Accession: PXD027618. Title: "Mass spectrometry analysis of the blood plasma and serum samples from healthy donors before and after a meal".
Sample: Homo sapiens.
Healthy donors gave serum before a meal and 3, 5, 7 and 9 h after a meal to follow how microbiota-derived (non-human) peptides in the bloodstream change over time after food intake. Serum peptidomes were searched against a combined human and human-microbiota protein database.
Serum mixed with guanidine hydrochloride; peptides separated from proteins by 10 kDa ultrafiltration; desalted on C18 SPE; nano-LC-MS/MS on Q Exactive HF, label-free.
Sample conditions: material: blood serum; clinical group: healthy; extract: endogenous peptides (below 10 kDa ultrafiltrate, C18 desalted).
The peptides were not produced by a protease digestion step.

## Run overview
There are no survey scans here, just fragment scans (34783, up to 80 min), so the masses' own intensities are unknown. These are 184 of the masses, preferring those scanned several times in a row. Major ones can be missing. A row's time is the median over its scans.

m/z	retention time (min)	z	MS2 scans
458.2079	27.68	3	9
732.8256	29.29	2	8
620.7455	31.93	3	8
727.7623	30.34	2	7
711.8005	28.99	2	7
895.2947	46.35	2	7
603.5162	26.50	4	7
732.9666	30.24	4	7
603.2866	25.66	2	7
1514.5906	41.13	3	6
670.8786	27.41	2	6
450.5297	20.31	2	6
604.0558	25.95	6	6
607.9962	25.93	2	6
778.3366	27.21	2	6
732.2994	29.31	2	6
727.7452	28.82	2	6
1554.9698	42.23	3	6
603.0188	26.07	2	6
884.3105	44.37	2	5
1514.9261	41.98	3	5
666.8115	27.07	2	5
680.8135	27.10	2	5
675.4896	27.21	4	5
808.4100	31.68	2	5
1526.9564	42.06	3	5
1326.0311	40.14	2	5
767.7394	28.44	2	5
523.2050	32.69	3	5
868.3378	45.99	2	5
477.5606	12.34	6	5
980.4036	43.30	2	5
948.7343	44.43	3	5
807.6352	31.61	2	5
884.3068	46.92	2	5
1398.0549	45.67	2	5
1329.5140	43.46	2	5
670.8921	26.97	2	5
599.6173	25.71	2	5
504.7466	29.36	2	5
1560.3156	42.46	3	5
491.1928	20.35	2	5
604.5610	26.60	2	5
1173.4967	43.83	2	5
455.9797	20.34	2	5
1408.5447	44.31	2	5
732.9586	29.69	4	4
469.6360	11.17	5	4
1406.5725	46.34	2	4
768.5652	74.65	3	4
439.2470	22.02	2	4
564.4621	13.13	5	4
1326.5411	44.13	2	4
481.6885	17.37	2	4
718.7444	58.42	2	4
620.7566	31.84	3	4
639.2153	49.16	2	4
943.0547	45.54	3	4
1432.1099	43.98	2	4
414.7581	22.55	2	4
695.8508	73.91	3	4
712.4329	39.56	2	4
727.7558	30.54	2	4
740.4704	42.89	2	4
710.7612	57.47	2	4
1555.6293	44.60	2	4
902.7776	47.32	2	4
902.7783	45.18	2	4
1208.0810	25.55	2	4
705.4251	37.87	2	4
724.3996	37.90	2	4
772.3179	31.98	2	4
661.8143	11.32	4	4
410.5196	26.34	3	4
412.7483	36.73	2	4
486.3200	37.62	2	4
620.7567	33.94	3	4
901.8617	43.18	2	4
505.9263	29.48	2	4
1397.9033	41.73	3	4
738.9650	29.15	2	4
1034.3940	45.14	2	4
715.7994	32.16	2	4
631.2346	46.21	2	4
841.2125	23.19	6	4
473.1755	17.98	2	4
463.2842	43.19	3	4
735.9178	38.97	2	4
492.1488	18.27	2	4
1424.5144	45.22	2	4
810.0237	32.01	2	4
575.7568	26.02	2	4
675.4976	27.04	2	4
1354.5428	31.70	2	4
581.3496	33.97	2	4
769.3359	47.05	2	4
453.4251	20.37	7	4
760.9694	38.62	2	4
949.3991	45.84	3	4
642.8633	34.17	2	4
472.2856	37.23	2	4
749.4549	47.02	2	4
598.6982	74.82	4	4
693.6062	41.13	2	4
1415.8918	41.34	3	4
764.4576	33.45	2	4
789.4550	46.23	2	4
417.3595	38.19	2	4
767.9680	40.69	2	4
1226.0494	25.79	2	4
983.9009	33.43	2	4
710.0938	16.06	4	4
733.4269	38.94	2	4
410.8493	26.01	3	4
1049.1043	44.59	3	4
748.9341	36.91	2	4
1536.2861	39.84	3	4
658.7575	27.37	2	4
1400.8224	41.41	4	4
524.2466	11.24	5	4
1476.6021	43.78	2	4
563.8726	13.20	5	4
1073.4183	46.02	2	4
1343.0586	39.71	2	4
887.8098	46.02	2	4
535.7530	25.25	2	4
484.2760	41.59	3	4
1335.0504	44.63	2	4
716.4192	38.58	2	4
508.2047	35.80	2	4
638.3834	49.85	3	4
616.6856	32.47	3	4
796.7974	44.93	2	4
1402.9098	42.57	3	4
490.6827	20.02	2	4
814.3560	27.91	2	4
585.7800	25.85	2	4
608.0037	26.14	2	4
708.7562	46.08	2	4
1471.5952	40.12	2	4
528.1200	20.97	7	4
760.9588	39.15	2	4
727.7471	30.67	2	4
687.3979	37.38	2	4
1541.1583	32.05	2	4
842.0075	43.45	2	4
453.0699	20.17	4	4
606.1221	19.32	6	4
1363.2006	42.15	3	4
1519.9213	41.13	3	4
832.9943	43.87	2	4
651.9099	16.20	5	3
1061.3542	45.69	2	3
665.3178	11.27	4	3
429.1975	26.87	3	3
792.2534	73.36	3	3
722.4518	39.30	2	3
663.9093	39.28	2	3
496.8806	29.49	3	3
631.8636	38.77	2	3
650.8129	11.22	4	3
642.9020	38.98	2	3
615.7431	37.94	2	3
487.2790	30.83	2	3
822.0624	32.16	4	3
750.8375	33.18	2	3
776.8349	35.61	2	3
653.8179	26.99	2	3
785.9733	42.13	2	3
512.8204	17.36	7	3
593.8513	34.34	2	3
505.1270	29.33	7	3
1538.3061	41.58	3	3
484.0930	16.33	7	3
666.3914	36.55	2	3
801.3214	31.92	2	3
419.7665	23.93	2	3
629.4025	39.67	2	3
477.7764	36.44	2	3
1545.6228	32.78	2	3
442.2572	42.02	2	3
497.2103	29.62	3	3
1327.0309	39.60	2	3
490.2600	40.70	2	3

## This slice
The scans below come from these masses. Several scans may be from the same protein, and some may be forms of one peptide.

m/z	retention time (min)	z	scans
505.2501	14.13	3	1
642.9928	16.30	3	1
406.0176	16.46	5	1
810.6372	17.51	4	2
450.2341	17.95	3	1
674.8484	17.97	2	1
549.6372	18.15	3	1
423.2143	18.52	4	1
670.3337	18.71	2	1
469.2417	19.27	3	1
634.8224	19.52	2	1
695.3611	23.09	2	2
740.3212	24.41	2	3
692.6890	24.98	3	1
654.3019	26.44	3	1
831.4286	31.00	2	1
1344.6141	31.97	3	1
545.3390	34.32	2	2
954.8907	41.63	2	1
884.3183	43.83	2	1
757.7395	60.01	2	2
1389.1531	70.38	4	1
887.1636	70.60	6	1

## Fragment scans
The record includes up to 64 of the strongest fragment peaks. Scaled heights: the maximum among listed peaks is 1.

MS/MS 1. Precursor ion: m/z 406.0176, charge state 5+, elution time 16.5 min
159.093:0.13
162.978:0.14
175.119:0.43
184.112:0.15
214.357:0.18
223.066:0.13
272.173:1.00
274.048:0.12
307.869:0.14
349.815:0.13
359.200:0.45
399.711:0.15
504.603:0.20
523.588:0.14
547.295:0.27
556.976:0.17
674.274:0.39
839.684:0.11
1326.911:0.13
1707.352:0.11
Candidate: DSRDAEPRKKQAWVSPR, 90%
From: Junctional sarcoplasmic reticulum protein 1 (JSRP1, Q96MG2)
Peak annotations: immonium W = 159.093 | y1 = 175.119 | y2 = 272.173 | y3 = 359.200 | b6 = 674.274

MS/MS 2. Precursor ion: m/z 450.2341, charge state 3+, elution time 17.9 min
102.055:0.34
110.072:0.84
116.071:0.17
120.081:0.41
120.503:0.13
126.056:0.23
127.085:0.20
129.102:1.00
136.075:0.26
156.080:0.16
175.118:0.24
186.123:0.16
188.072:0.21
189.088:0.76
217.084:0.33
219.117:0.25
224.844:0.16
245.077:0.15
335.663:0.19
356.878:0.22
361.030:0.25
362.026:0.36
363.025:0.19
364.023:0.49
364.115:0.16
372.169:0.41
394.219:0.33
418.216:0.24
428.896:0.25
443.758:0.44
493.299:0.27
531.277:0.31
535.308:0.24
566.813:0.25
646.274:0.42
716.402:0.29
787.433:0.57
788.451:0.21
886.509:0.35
Candidate: SEM[+15.9949]VVAGKLQDR, 99%
From: Inter-alpha-trypsin inhibitor heavy chain H4 (ITIH4, Q14624)
Peak annotations: immonium E = 102.055 | y1 = 175.118 | a2 = 189.088 | b2 = 217.084 | b3 = 364.115 | y7²⁺ = 394.219 | y8²⁺ = 443.758 | y9²⁺ = 493.299 | y10²⁺ = 566.813 | y6 = 716.402 | y7 = 787.433 | y8 = 886.509

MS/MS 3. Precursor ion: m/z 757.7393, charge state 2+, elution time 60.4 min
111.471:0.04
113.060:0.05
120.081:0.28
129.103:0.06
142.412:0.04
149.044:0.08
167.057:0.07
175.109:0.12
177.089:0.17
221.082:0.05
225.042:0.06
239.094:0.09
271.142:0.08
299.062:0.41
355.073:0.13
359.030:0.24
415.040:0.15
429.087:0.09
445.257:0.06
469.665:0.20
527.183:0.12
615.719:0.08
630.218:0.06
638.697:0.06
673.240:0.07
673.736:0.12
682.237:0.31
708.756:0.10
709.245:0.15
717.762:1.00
Candidate: unassigned

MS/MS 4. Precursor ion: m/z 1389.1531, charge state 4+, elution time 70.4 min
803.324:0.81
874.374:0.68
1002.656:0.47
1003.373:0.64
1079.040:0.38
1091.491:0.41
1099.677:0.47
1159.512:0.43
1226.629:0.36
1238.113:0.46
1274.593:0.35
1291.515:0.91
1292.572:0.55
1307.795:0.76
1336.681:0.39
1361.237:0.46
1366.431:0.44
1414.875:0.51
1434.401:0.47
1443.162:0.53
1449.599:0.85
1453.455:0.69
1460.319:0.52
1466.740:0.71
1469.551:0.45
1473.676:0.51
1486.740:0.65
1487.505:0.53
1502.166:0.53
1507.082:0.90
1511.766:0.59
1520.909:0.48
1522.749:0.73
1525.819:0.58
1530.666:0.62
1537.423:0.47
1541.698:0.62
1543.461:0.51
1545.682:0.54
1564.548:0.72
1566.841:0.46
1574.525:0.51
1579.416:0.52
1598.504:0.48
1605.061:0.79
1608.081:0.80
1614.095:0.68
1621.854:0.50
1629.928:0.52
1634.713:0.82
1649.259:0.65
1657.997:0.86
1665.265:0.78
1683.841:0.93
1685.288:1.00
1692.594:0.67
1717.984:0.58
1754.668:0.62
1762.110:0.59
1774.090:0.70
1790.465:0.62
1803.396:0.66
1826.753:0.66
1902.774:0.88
Candidate: no peptide assigned

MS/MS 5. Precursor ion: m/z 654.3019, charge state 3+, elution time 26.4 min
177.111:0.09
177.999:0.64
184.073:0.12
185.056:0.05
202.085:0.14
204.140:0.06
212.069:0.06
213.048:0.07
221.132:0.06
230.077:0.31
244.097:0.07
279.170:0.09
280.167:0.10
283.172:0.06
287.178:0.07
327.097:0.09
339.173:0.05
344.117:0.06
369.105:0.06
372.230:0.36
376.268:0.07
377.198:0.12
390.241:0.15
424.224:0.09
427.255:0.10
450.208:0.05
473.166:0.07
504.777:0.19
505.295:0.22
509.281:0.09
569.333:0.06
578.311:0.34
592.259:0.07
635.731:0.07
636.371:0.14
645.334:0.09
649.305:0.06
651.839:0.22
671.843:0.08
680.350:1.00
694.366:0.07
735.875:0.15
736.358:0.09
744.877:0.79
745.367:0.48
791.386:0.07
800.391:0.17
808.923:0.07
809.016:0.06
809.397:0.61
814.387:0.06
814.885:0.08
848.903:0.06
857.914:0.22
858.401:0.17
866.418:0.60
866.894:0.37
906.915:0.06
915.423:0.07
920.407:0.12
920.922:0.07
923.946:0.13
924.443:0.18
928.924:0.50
Candidate: NDNEEGFFSARGHRPLD, 99%
From: Fibrinogen beta chain (FGB, P02675)
Peak annotations: a2 = 202.085 | b2-H2O = 212.069 | b2-NH3 = 213.048 | b2 = 230.077 | int NE = 244.097 | b3-NH3 = 327.097 | y6-NH3²⁺ = 339.173 | b3 = 344.117 | b4 = 473.166 | y9²⁺ = 504.777 | y10²⁺ = 578.311 | y11²⁺ = 651.839 | y12-NH3²⁺ = 671.843 | y12²⁺ = 680.350 | y6 = 694.366 | y13-H2O²⁺ = 735.875 | y13-NH3²⁺ = 736.358 | y13²⁺ = 744.877 | y14-H2O²⁺ = 800.391 | y14²⁺ = 809.397 | b15-H2O²⁺ = 848.903 | y15-NH3²⁺ = 857.914 | y15²⁺ = 866.418 | y16-NH3²⁺ = 915.423 | y16²⁺ = 923.946 | y16²⁺ M+1 = 924.443

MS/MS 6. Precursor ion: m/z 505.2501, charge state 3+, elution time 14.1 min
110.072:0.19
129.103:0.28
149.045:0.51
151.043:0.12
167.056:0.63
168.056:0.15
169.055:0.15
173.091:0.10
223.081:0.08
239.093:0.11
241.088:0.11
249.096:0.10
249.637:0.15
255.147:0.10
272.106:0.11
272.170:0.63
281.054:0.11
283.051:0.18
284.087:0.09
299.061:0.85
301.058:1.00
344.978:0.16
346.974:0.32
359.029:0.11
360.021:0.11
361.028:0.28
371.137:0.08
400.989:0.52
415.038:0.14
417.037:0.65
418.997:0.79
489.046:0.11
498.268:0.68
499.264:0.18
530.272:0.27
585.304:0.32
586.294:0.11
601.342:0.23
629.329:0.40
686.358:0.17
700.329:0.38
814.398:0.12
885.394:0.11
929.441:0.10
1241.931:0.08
Candidate: TNRASVGQDSPEPR, 99%
From: Plexin domain-containing protein 2 (PLXDC2, Q6UX71)
Peak annotations: y4²⁺ = 249.637 | y2-NH3 = 255.147 | y2 = 272.170 | y4 = 498.268 | b5 = 530.272 | y5 = 585.304 | a6 = 601.342 | b6 = 629.329 | b7 = 686.358 | y6 = 700.329 | y8 = 885.394 | b9 = 929.441

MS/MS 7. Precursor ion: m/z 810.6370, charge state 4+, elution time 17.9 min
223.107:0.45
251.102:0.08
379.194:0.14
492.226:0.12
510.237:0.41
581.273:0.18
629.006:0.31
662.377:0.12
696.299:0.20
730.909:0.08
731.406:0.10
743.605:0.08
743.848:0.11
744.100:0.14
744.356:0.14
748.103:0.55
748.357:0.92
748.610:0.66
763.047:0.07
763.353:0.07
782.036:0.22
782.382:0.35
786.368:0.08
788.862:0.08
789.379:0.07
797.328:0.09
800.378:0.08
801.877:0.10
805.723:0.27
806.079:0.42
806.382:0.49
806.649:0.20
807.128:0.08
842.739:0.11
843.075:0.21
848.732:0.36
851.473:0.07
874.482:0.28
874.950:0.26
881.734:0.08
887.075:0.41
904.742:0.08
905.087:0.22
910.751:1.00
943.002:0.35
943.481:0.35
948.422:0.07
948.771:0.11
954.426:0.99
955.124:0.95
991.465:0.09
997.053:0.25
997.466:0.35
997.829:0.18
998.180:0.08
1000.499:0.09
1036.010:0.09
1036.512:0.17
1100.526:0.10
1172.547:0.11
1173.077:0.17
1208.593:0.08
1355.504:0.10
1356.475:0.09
Candidate: unidentified

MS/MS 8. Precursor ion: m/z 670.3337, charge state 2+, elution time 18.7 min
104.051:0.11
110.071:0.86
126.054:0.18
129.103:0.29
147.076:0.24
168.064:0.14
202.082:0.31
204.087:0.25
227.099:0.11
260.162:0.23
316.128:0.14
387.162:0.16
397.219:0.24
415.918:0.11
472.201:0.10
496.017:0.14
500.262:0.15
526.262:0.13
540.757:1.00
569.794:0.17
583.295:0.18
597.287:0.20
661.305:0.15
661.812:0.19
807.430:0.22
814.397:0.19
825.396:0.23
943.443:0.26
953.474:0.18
Candidate: SNNAKEAVEHLQ, 99%
From: Apolipoprotein A-IV (APOA4, P06727)
Peak annotations: immonium H = 110.071 | y1 = 147.076 | b2 = 202.082 | y2 = 260.162 | b3 = 316.128 | b4 = 387.162 | y3 = 397.219 | y4 = 526.262 | b10²⁺ = 540.757 | y10²⁺ = 569.794 | b11²⁺ = 597.287 | p-NH3²⁺ = 661.812 | b8 = 814.397 | y7 = 825.396 | b9 = 943.443

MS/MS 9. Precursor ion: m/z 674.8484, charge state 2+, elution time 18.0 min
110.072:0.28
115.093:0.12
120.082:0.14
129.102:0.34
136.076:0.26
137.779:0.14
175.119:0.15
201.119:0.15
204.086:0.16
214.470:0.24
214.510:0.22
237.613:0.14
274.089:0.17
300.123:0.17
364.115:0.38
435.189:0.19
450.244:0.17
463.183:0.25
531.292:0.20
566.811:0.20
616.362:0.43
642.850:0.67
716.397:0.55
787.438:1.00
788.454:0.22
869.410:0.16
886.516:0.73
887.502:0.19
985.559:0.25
Same neutral mass as scan 2, in a different charge state and at about the same time. Shared peaks include that scan's b3, y1, y6, y7, y8 and y10²⁺.
Candidate: SEM[+15.9949]VVAGKLQDR, 99%
From: Inter-alpha-trypsin inhibitor heavy chain H4 (ITIH4, Q14624)
Peak annotations: y1 = 175.119 | b3 = 364.115 | a4 = 435.189 | b4 = 463.183 | y4 = 531.292 | y10²⁺ = 566.811 | p-CH4SO²⁺ = 642.850 | y6 = 716.397 | y7 = 787.438 | y8 = 886.516 | y9 = 985.559

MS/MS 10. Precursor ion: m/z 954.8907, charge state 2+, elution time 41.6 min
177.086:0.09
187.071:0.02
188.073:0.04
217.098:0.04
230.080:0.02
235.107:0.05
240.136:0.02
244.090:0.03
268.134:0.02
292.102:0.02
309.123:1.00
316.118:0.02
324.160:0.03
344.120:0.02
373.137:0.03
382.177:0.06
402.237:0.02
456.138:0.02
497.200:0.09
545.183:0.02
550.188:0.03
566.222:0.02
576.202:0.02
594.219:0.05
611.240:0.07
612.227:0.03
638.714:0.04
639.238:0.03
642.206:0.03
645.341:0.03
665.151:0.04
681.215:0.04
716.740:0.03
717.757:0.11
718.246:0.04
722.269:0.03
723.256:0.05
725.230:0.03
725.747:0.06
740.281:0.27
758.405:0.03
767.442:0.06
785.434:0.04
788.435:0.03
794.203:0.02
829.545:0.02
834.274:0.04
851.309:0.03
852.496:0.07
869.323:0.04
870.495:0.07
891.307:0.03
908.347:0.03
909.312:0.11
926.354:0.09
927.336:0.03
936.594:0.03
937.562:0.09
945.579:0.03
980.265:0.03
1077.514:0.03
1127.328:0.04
Candidate: FSFNDEEMKNVM[+15.9949]DSSN-[-0.9840], 60%; else FSFNDEEM[+15.9949]KNVMDSSN-[-0.9840], 15%
Same sequence; the site is what is uncertain.
From: CD109 antigen (CD109, Q6YHK3), if the peptide is right
Peak annotations under the best match: b2-H2O = 217.098 | b2 = 235.107 | b3 = 382.177 | y5-H2O = 550.188 | b5-NH3 = 594.219 | b5 = 611.240 | b6-H2O = 722.269 | b6-NH3 = 723.256 | b6 = 740.281 | b7-H2O = 851.309 | b7 = 869.323

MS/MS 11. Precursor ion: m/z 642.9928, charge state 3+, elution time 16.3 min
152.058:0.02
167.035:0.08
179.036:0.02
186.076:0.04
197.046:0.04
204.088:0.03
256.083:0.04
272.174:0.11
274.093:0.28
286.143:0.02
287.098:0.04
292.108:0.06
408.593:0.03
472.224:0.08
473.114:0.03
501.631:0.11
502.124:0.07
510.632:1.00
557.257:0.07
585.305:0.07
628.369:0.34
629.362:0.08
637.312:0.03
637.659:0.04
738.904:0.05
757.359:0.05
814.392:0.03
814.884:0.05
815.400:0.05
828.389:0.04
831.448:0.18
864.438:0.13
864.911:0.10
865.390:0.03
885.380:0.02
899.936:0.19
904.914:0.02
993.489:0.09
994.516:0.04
Candidate: KAVDTNRASVGQDSPEPR, 90%
From: Plexin domain-containing protein 2 (PLXDC2, Q6UX71)
Peak annotations: y2 = 272.174 | y5 = 585.305 | p-NH3³⁺ = 637.312 | y14²⁺ = 757.359 | y15²⁺ = 814.884 | y7 = 828.389 | y17²⁺ = 899.936

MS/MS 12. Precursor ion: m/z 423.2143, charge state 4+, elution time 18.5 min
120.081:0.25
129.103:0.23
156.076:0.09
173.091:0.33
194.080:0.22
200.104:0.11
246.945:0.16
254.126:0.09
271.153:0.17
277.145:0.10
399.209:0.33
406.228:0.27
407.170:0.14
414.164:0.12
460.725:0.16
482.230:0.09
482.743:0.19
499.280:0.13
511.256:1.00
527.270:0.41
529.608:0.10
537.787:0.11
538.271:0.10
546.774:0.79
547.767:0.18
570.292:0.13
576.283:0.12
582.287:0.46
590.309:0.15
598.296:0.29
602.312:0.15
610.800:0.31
Candidate: NRQAGAAGSRMNFRPG, 99%
From: Inter-alpha-trypsin inhibitor heavy chain H4 (ITIH4, Q14624)
Peak annotations: immonium F = 120.081 | y2 = 173.091 | int QA = 200.104 | b2-NH3 = 254.126 | b2 = 271.153 | b3 = 399.209 | y8²⁺ = 482.743 | y9²⁺ = 511.256 | b5 = 527.270 | y10²⁺ = 546.774 | y11²⁺ = 582.287 | y5 = 590.309 | b6 = 598.296 | y12²⁺ = 610.800

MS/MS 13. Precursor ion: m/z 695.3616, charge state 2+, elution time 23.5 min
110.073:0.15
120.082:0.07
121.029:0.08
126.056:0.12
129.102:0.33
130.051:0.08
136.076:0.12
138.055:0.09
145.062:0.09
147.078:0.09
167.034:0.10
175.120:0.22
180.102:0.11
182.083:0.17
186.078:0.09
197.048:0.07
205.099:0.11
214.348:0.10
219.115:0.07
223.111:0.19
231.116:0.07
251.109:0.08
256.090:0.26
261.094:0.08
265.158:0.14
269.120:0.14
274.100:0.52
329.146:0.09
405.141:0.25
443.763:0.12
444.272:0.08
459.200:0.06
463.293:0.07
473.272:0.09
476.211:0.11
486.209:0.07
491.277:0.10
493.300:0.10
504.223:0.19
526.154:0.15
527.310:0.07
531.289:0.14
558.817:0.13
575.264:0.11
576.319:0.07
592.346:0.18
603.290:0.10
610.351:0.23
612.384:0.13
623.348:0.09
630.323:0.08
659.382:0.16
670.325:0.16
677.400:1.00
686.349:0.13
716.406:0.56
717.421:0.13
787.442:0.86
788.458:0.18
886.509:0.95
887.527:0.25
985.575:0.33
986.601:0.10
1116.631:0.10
Compared with scan 9, the neutral mass is about 41.03 Da heavier. Shared peaks include that scan's y1, y4, y6, y7, y8 and y9. Moved by the same mass: scan 9's b3 to 405.141 (b4 here).
Candidate: GSEMVVAGKLQDR, 99%
From: Inter-alpha-trypsin inhibitor heavy chain H4 (ITIH4, Q14624)
Peak annotations: b2 = 145.062 | y1 = 175.120 | int MV = 231.116 | b3-H2O = 256.090 | b3 = 274.100 | b4 = 405.141 | y8²⁺ = 443.763 | b5-H2O = 486.209 | y9²⁺ = 493.300 | y4 = 531.289 | y10²⁺ = 558.817 | b6 = 603.290 | y5 = 659.382 | p-H2O²⁺ = 686.349 | y6 = 716.406 | y7 = 787.442 | y8 = 886.509 | y9 = 985.575 | y10 = 1116.631

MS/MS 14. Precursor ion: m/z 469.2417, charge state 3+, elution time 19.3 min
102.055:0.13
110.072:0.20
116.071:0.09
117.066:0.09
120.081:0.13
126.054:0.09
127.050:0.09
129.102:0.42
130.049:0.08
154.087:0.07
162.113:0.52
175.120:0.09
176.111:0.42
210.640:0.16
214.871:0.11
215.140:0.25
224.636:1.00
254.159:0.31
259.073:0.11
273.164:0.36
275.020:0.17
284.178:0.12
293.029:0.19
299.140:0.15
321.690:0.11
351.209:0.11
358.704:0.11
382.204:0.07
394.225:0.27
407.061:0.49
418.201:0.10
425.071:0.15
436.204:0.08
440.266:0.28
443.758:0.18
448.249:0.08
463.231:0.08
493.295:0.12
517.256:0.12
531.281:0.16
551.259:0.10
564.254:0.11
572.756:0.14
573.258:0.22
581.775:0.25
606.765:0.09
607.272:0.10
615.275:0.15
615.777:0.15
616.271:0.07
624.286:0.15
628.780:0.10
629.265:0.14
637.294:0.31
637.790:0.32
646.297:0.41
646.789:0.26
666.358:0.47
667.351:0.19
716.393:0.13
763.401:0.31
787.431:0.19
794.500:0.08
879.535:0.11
Compared with scan 13, the neutral mass is about 15.99 Da heavier. The peaks in common include that scan's y1, y4, y6, y7, y8²⁺ and y9²⁺.
Candidate: GSEM[+15.9949]VVAGKLQDR, 90%
From: Inter-alpha-trypsin inhibitor heavy chain H4 (ITIH4, Q14624)
Peak annotations: immonium E = 102.055 | a2 = 117.066 | b2-H2O = 127.050 | y1 = 175.120 | y6²⁺ = 358.704 | y7²⁺ = 394.225 | y3 = 418.201 | y8²⁺ = 443.758 | p-H2O³⁺ = 463.231 | y9²⁺ = 493.295 | y4 = 531.281 | y6 = 716.393 | y7 = 787.431

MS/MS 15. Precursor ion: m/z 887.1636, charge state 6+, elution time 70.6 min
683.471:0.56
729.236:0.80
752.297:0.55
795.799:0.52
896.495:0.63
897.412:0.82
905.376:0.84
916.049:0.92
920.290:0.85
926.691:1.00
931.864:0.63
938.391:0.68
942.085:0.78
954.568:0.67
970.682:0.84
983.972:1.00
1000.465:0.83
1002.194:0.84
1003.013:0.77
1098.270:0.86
Candidate: unknown

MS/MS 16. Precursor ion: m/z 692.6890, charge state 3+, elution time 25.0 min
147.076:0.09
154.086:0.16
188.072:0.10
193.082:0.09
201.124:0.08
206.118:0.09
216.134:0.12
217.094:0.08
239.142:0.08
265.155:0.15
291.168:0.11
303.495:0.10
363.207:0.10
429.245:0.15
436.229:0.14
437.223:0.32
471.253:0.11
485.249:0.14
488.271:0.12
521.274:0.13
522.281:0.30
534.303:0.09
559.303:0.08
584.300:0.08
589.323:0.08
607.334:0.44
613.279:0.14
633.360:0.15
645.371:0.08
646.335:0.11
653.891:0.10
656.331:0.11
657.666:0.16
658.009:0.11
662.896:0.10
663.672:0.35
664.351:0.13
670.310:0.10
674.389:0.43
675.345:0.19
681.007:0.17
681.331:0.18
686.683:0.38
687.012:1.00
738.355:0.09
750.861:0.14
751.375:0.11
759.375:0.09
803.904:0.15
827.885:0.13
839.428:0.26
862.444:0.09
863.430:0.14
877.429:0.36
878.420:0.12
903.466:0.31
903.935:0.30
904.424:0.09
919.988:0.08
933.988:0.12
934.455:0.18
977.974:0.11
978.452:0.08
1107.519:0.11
Candidate: NRQAGAAGSRMNFRPGVLSS, 90%
From: Inter-alpha-trypsin inhibitor heavy chain H4 (ITIH4, Q14624)
Peak annotations: y2 = 193.082 | b10²⁺ = 485.249 | y6 = 559.303 | b13²⁺ = 681.331 | p-H2O³⁺ = 686.683 | p-NH3³⁺ = 687.012 | b14-NH3²⁺ = 750.861 | b14²⁺ = 759.375 | y16²⁺ = 803.904 | y17²⁺ = 839.428 | b17-NH3²⁺ = 877.429 | y18²⁺ = 903.466 | b18-NH3²⁺ = 933.988

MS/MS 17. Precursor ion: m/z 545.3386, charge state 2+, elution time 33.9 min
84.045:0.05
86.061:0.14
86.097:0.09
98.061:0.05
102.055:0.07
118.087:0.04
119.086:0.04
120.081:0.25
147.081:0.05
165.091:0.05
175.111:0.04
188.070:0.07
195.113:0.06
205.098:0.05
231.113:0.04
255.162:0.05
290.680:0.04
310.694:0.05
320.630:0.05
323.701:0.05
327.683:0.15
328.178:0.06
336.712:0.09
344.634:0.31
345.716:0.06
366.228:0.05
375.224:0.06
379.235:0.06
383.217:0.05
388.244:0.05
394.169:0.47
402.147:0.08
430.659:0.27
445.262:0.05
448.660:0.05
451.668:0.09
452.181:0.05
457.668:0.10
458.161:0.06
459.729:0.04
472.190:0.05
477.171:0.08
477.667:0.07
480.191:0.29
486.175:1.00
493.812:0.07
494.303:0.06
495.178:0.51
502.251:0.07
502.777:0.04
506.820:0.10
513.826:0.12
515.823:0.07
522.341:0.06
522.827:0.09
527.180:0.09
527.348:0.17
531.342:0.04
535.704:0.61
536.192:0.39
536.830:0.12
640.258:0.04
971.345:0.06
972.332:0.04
Candidate: unidentified

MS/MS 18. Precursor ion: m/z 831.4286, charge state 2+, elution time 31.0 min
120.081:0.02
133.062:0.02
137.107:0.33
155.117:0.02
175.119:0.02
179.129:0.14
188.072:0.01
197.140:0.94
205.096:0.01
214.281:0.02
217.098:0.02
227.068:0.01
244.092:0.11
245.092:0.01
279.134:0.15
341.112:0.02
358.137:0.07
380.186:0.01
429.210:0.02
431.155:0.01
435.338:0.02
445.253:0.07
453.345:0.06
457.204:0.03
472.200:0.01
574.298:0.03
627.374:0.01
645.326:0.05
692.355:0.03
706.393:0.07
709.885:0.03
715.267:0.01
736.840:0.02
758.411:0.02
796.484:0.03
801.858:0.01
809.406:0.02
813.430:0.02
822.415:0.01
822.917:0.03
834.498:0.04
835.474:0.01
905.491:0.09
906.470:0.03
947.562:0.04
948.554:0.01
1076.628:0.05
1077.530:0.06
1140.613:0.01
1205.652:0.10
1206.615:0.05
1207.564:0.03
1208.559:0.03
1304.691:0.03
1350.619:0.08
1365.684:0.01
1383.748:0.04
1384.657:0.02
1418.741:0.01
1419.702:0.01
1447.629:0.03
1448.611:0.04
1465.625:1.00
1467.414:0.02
Candidate: DQNVEELKGRLTPY, 99%
From: Apolipoprotein A-IV (APOA4, P06727)
Peak annotations: b2-NH3 = 227.068 | b2 = 244.092 | y2 = 279.134 | b3-NH3 = 341.112 | b3 = 358.137 | y3 = 380.186 | a4 = 429.210 | b4 = 457.204 | b12²⁺ = 692.355 | y6 = 706.393 | y12²⁺ = 709.885 | p-H2O²⁺ = 822.415 | p-NH3²⁺ = 822.917 | y7 = 834.498 | y8 = 947.562 | y9 = 1076.628 | y10 = 1205.652 | b12 = 1383.748 | y12 = 1418.741

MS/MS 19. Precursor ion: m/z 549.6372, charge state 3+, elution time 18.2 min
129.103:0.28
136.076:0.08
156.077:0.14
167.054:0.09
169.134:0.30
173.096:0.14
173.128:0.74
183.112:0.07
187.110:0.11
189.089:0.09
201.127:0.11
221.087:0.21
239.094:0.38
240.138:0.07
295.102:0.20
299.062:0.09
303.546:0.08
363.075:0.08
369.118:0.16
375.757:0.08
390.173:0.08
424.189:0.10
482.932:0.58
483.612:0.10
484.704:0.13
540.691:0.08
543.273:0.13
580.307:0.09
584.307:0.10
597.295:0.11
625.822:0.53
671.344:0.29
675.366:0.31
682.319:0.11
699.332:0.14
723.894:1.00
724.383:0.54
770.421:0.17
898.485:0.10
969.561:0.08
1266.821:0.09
Candidate: SLPVGSHAKVSSPQPR, 90%
From: Gastric inhibitory polypeptide (GIP, P09681)
Peak annotations: a2 = 173.128 | b2-H2O = 183.112 | b2 = 201.127 | y14³⁺ = 482.932 | y5 = 584.307 | y12²⁺ = 625.822 | y6 = 671.344 | y13²⁺ = 675.366 | y14²⁺ = 723.894 | y7 = 770.421 | y9 = 969.561

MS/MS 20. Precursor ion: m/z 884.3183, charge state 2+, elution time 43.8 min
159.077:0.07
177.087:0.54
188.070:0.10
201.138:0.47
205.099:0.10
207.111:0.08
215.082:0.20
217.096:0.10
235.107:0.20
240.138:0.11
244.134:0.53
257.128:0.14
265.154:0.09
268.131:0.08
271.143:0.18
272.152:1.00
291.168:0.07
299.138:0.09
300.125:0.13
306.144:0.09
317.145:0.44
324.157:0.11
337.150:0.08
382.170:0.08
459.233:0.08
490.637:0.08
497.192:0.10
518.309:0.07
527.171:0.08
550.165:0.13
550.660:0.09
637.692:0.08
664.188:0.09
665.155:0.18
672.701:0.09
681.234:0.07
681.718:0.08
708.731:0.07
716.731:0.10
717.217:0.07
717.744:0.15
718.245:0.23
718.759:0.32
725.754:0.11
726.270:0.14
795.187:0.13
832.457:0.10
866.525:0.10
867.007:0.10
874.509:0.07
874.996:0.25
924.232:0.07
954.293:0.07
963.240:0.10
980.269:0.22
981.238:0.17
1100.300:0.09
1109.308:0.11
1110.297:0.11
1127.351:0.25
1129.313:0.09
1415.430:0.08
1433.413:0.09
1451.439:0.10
Candidate: no reliable match

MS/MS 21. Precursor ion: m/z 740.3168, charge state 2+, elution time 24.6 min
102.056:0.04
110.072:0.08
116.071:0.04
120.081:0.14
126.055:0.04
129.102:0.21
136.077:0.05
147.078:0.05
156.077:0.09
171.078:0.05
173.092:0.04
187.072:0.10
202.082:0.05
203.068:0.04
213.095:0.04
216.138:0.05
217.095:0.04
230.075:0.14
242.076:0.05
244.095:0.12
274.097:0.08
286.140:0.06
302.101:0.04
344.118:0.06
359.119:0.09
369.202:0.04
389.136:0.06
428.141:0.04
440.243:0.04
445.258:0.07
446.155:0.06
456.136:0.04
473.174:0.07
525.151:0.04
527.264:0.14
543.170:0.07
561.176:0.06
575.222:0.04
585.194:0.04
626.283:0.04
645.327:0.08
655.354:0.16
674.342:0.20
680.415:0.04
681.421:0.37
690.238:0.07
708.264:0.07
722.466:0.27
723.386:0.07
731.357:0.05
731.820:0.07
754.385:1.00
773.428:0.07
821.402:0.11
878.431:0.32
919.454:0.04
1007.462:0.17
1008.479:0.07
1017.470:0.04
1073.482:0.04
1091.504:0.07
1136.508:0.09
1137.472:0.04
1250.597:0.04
Against scan 5, this peptide measures about 481.26 Da lighter. Recurring here: that scan's b2 and b3. Moved by the same mass: that scan's y6 to 213.095 (y2 here).
Candidate: NDNEEGFFSARGH, 99%
From: Fibrinogen beta chain (FGB, P02675)
Peak annotations: immonium E = 102.056 | immonium H = 110.072 | immonium F = 120.081 | y1 = 156.077 | a2 = 202.082 | y2 = 213.095 | b2 = 230.075 | b3 = 344.118 | int DNE = 359.119 | y3 = 369.202 | y4 = 440.243 | b4-NH3 = 456.136 | y5 = 527.264 | y6 = 674.342 | y7 = 821.402 | y8 = 878.431 | y9 = 1007.462 | y10 = 1136.508

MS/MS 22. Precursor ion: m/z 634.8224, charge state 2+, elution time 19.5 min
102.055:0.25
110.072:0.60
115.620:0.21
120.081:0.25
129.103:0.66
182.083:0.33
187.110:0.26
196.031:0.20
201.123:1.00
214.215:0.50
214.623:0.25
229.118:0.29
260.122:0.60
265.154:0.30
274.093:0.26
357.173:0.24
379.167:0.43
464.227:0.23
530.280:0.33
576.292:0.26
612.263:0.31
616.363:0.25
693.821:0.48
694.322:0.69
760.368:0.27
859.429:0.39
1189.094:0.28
Candidate: unidentified

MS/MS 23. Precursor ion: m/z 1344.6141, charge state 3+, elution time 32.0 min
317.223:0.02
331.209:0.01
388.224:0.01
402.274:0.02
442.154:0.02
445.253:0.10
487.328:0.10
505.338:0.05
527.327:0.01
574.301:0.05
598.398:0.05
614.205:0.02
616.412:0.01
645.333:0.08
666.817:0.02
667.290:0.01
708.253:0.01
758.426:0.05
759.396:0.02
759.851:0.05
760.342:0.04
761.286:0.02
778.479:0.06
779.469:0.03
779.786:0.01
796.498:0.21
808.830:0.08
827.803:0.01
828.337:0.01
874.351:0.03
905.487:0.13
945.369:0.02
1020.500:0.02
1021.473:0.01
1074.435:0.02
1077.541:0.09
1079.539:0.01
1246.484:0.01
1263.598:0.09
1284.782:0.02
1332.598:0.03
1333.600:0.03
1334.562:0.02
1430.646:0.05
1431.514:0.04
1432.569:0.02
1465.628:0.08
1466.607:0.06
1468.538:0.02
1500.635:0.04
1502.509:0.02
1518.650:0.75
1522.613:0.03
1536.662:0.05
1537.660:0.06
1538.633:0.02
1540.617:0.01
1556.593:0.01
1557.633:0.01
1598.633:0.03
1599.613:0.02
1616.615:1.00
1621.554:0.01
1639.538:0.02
Candidate: unassigned

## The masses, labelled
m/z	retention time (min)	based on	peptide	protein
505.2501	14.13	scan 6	TNRASVGQDSPEPR	PLXDC2
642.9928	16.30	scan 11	KAVDTNRASVGQDSPEPR	PLXDC2
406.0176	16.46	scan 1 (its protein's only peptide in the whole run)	DSRDAEPRKKQAWVSPR	JSRP1 (rests on one peptide)
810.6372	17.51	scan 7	unlabelled	-
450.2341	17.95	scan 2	SEM[+15.9949]VVAGKLQDR	ITIH4
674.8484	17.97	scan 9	SEM[+15.9949]VVAGKLQDR	ITIH4
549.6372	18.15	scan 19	SLPVGSHAKVSSPQPR	GIP
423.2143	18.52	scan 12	NRQAGAAGSRMNFRPG	ITIH4
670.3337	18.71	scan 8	SNNAKEAVEHLQ	APOA4
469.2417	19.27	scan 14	GSEM[+15.9949]VVAGKLQDR	ITIH4
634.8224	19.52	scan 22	unlabelled	-
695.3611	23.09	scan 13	GSEMVVAGKLQDR	ITIH4
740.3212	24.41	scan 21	NDNEEGFFSARGH	FGB
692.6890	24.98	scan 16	NRQAGAAGSRMNFRPGVLSS	ITIH4
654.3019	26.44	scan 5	NDNEEGFFSARGHRPLD	FGB
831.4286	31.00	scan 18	DQNVEELKGRLTPY	APOA4
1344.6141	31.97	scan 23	unlabelled	-
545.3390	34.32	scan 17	unlabelled	-
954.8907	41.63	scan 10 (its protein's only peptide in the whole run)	FSFNDEEMKNVM[+15.9949]DSSN-[-0.9840] (uncertain)	CD109, if the peptide is right (rests on one peptide)
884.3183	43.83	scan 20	unlabelled	-
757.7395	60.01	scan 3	unlabelled	-
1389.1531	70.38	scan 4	unlabelled	-
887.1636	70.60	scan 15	unlabelled	-

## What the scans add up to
- Scans 2, 9, 12, 13, 14 and 16: 4 peptides of Inter-alpha-trypsin inhibitor heavy chain H4 (ITIH4, Q14624). These scans cover residues 488-500 and 648-667 of its 930 residues.
- Scans 5 and 21: 2 peptides of Fibrinogen beta chain (FGB, P02675). These scans cover residues 34-50 of its 491 residues.
- Scans 6 and 11: 2 peptides of Plexin domain-containing protein 2 (PLXDC2, Q6UX71). These scans cover residues 73-90 of its 529 residues.
- Scans 8 and 18: 2 peptides of Apolipoprotein A-IV (APOA4, P06727). These scans cover residues 39-50 and 191-204 of its 396 residues.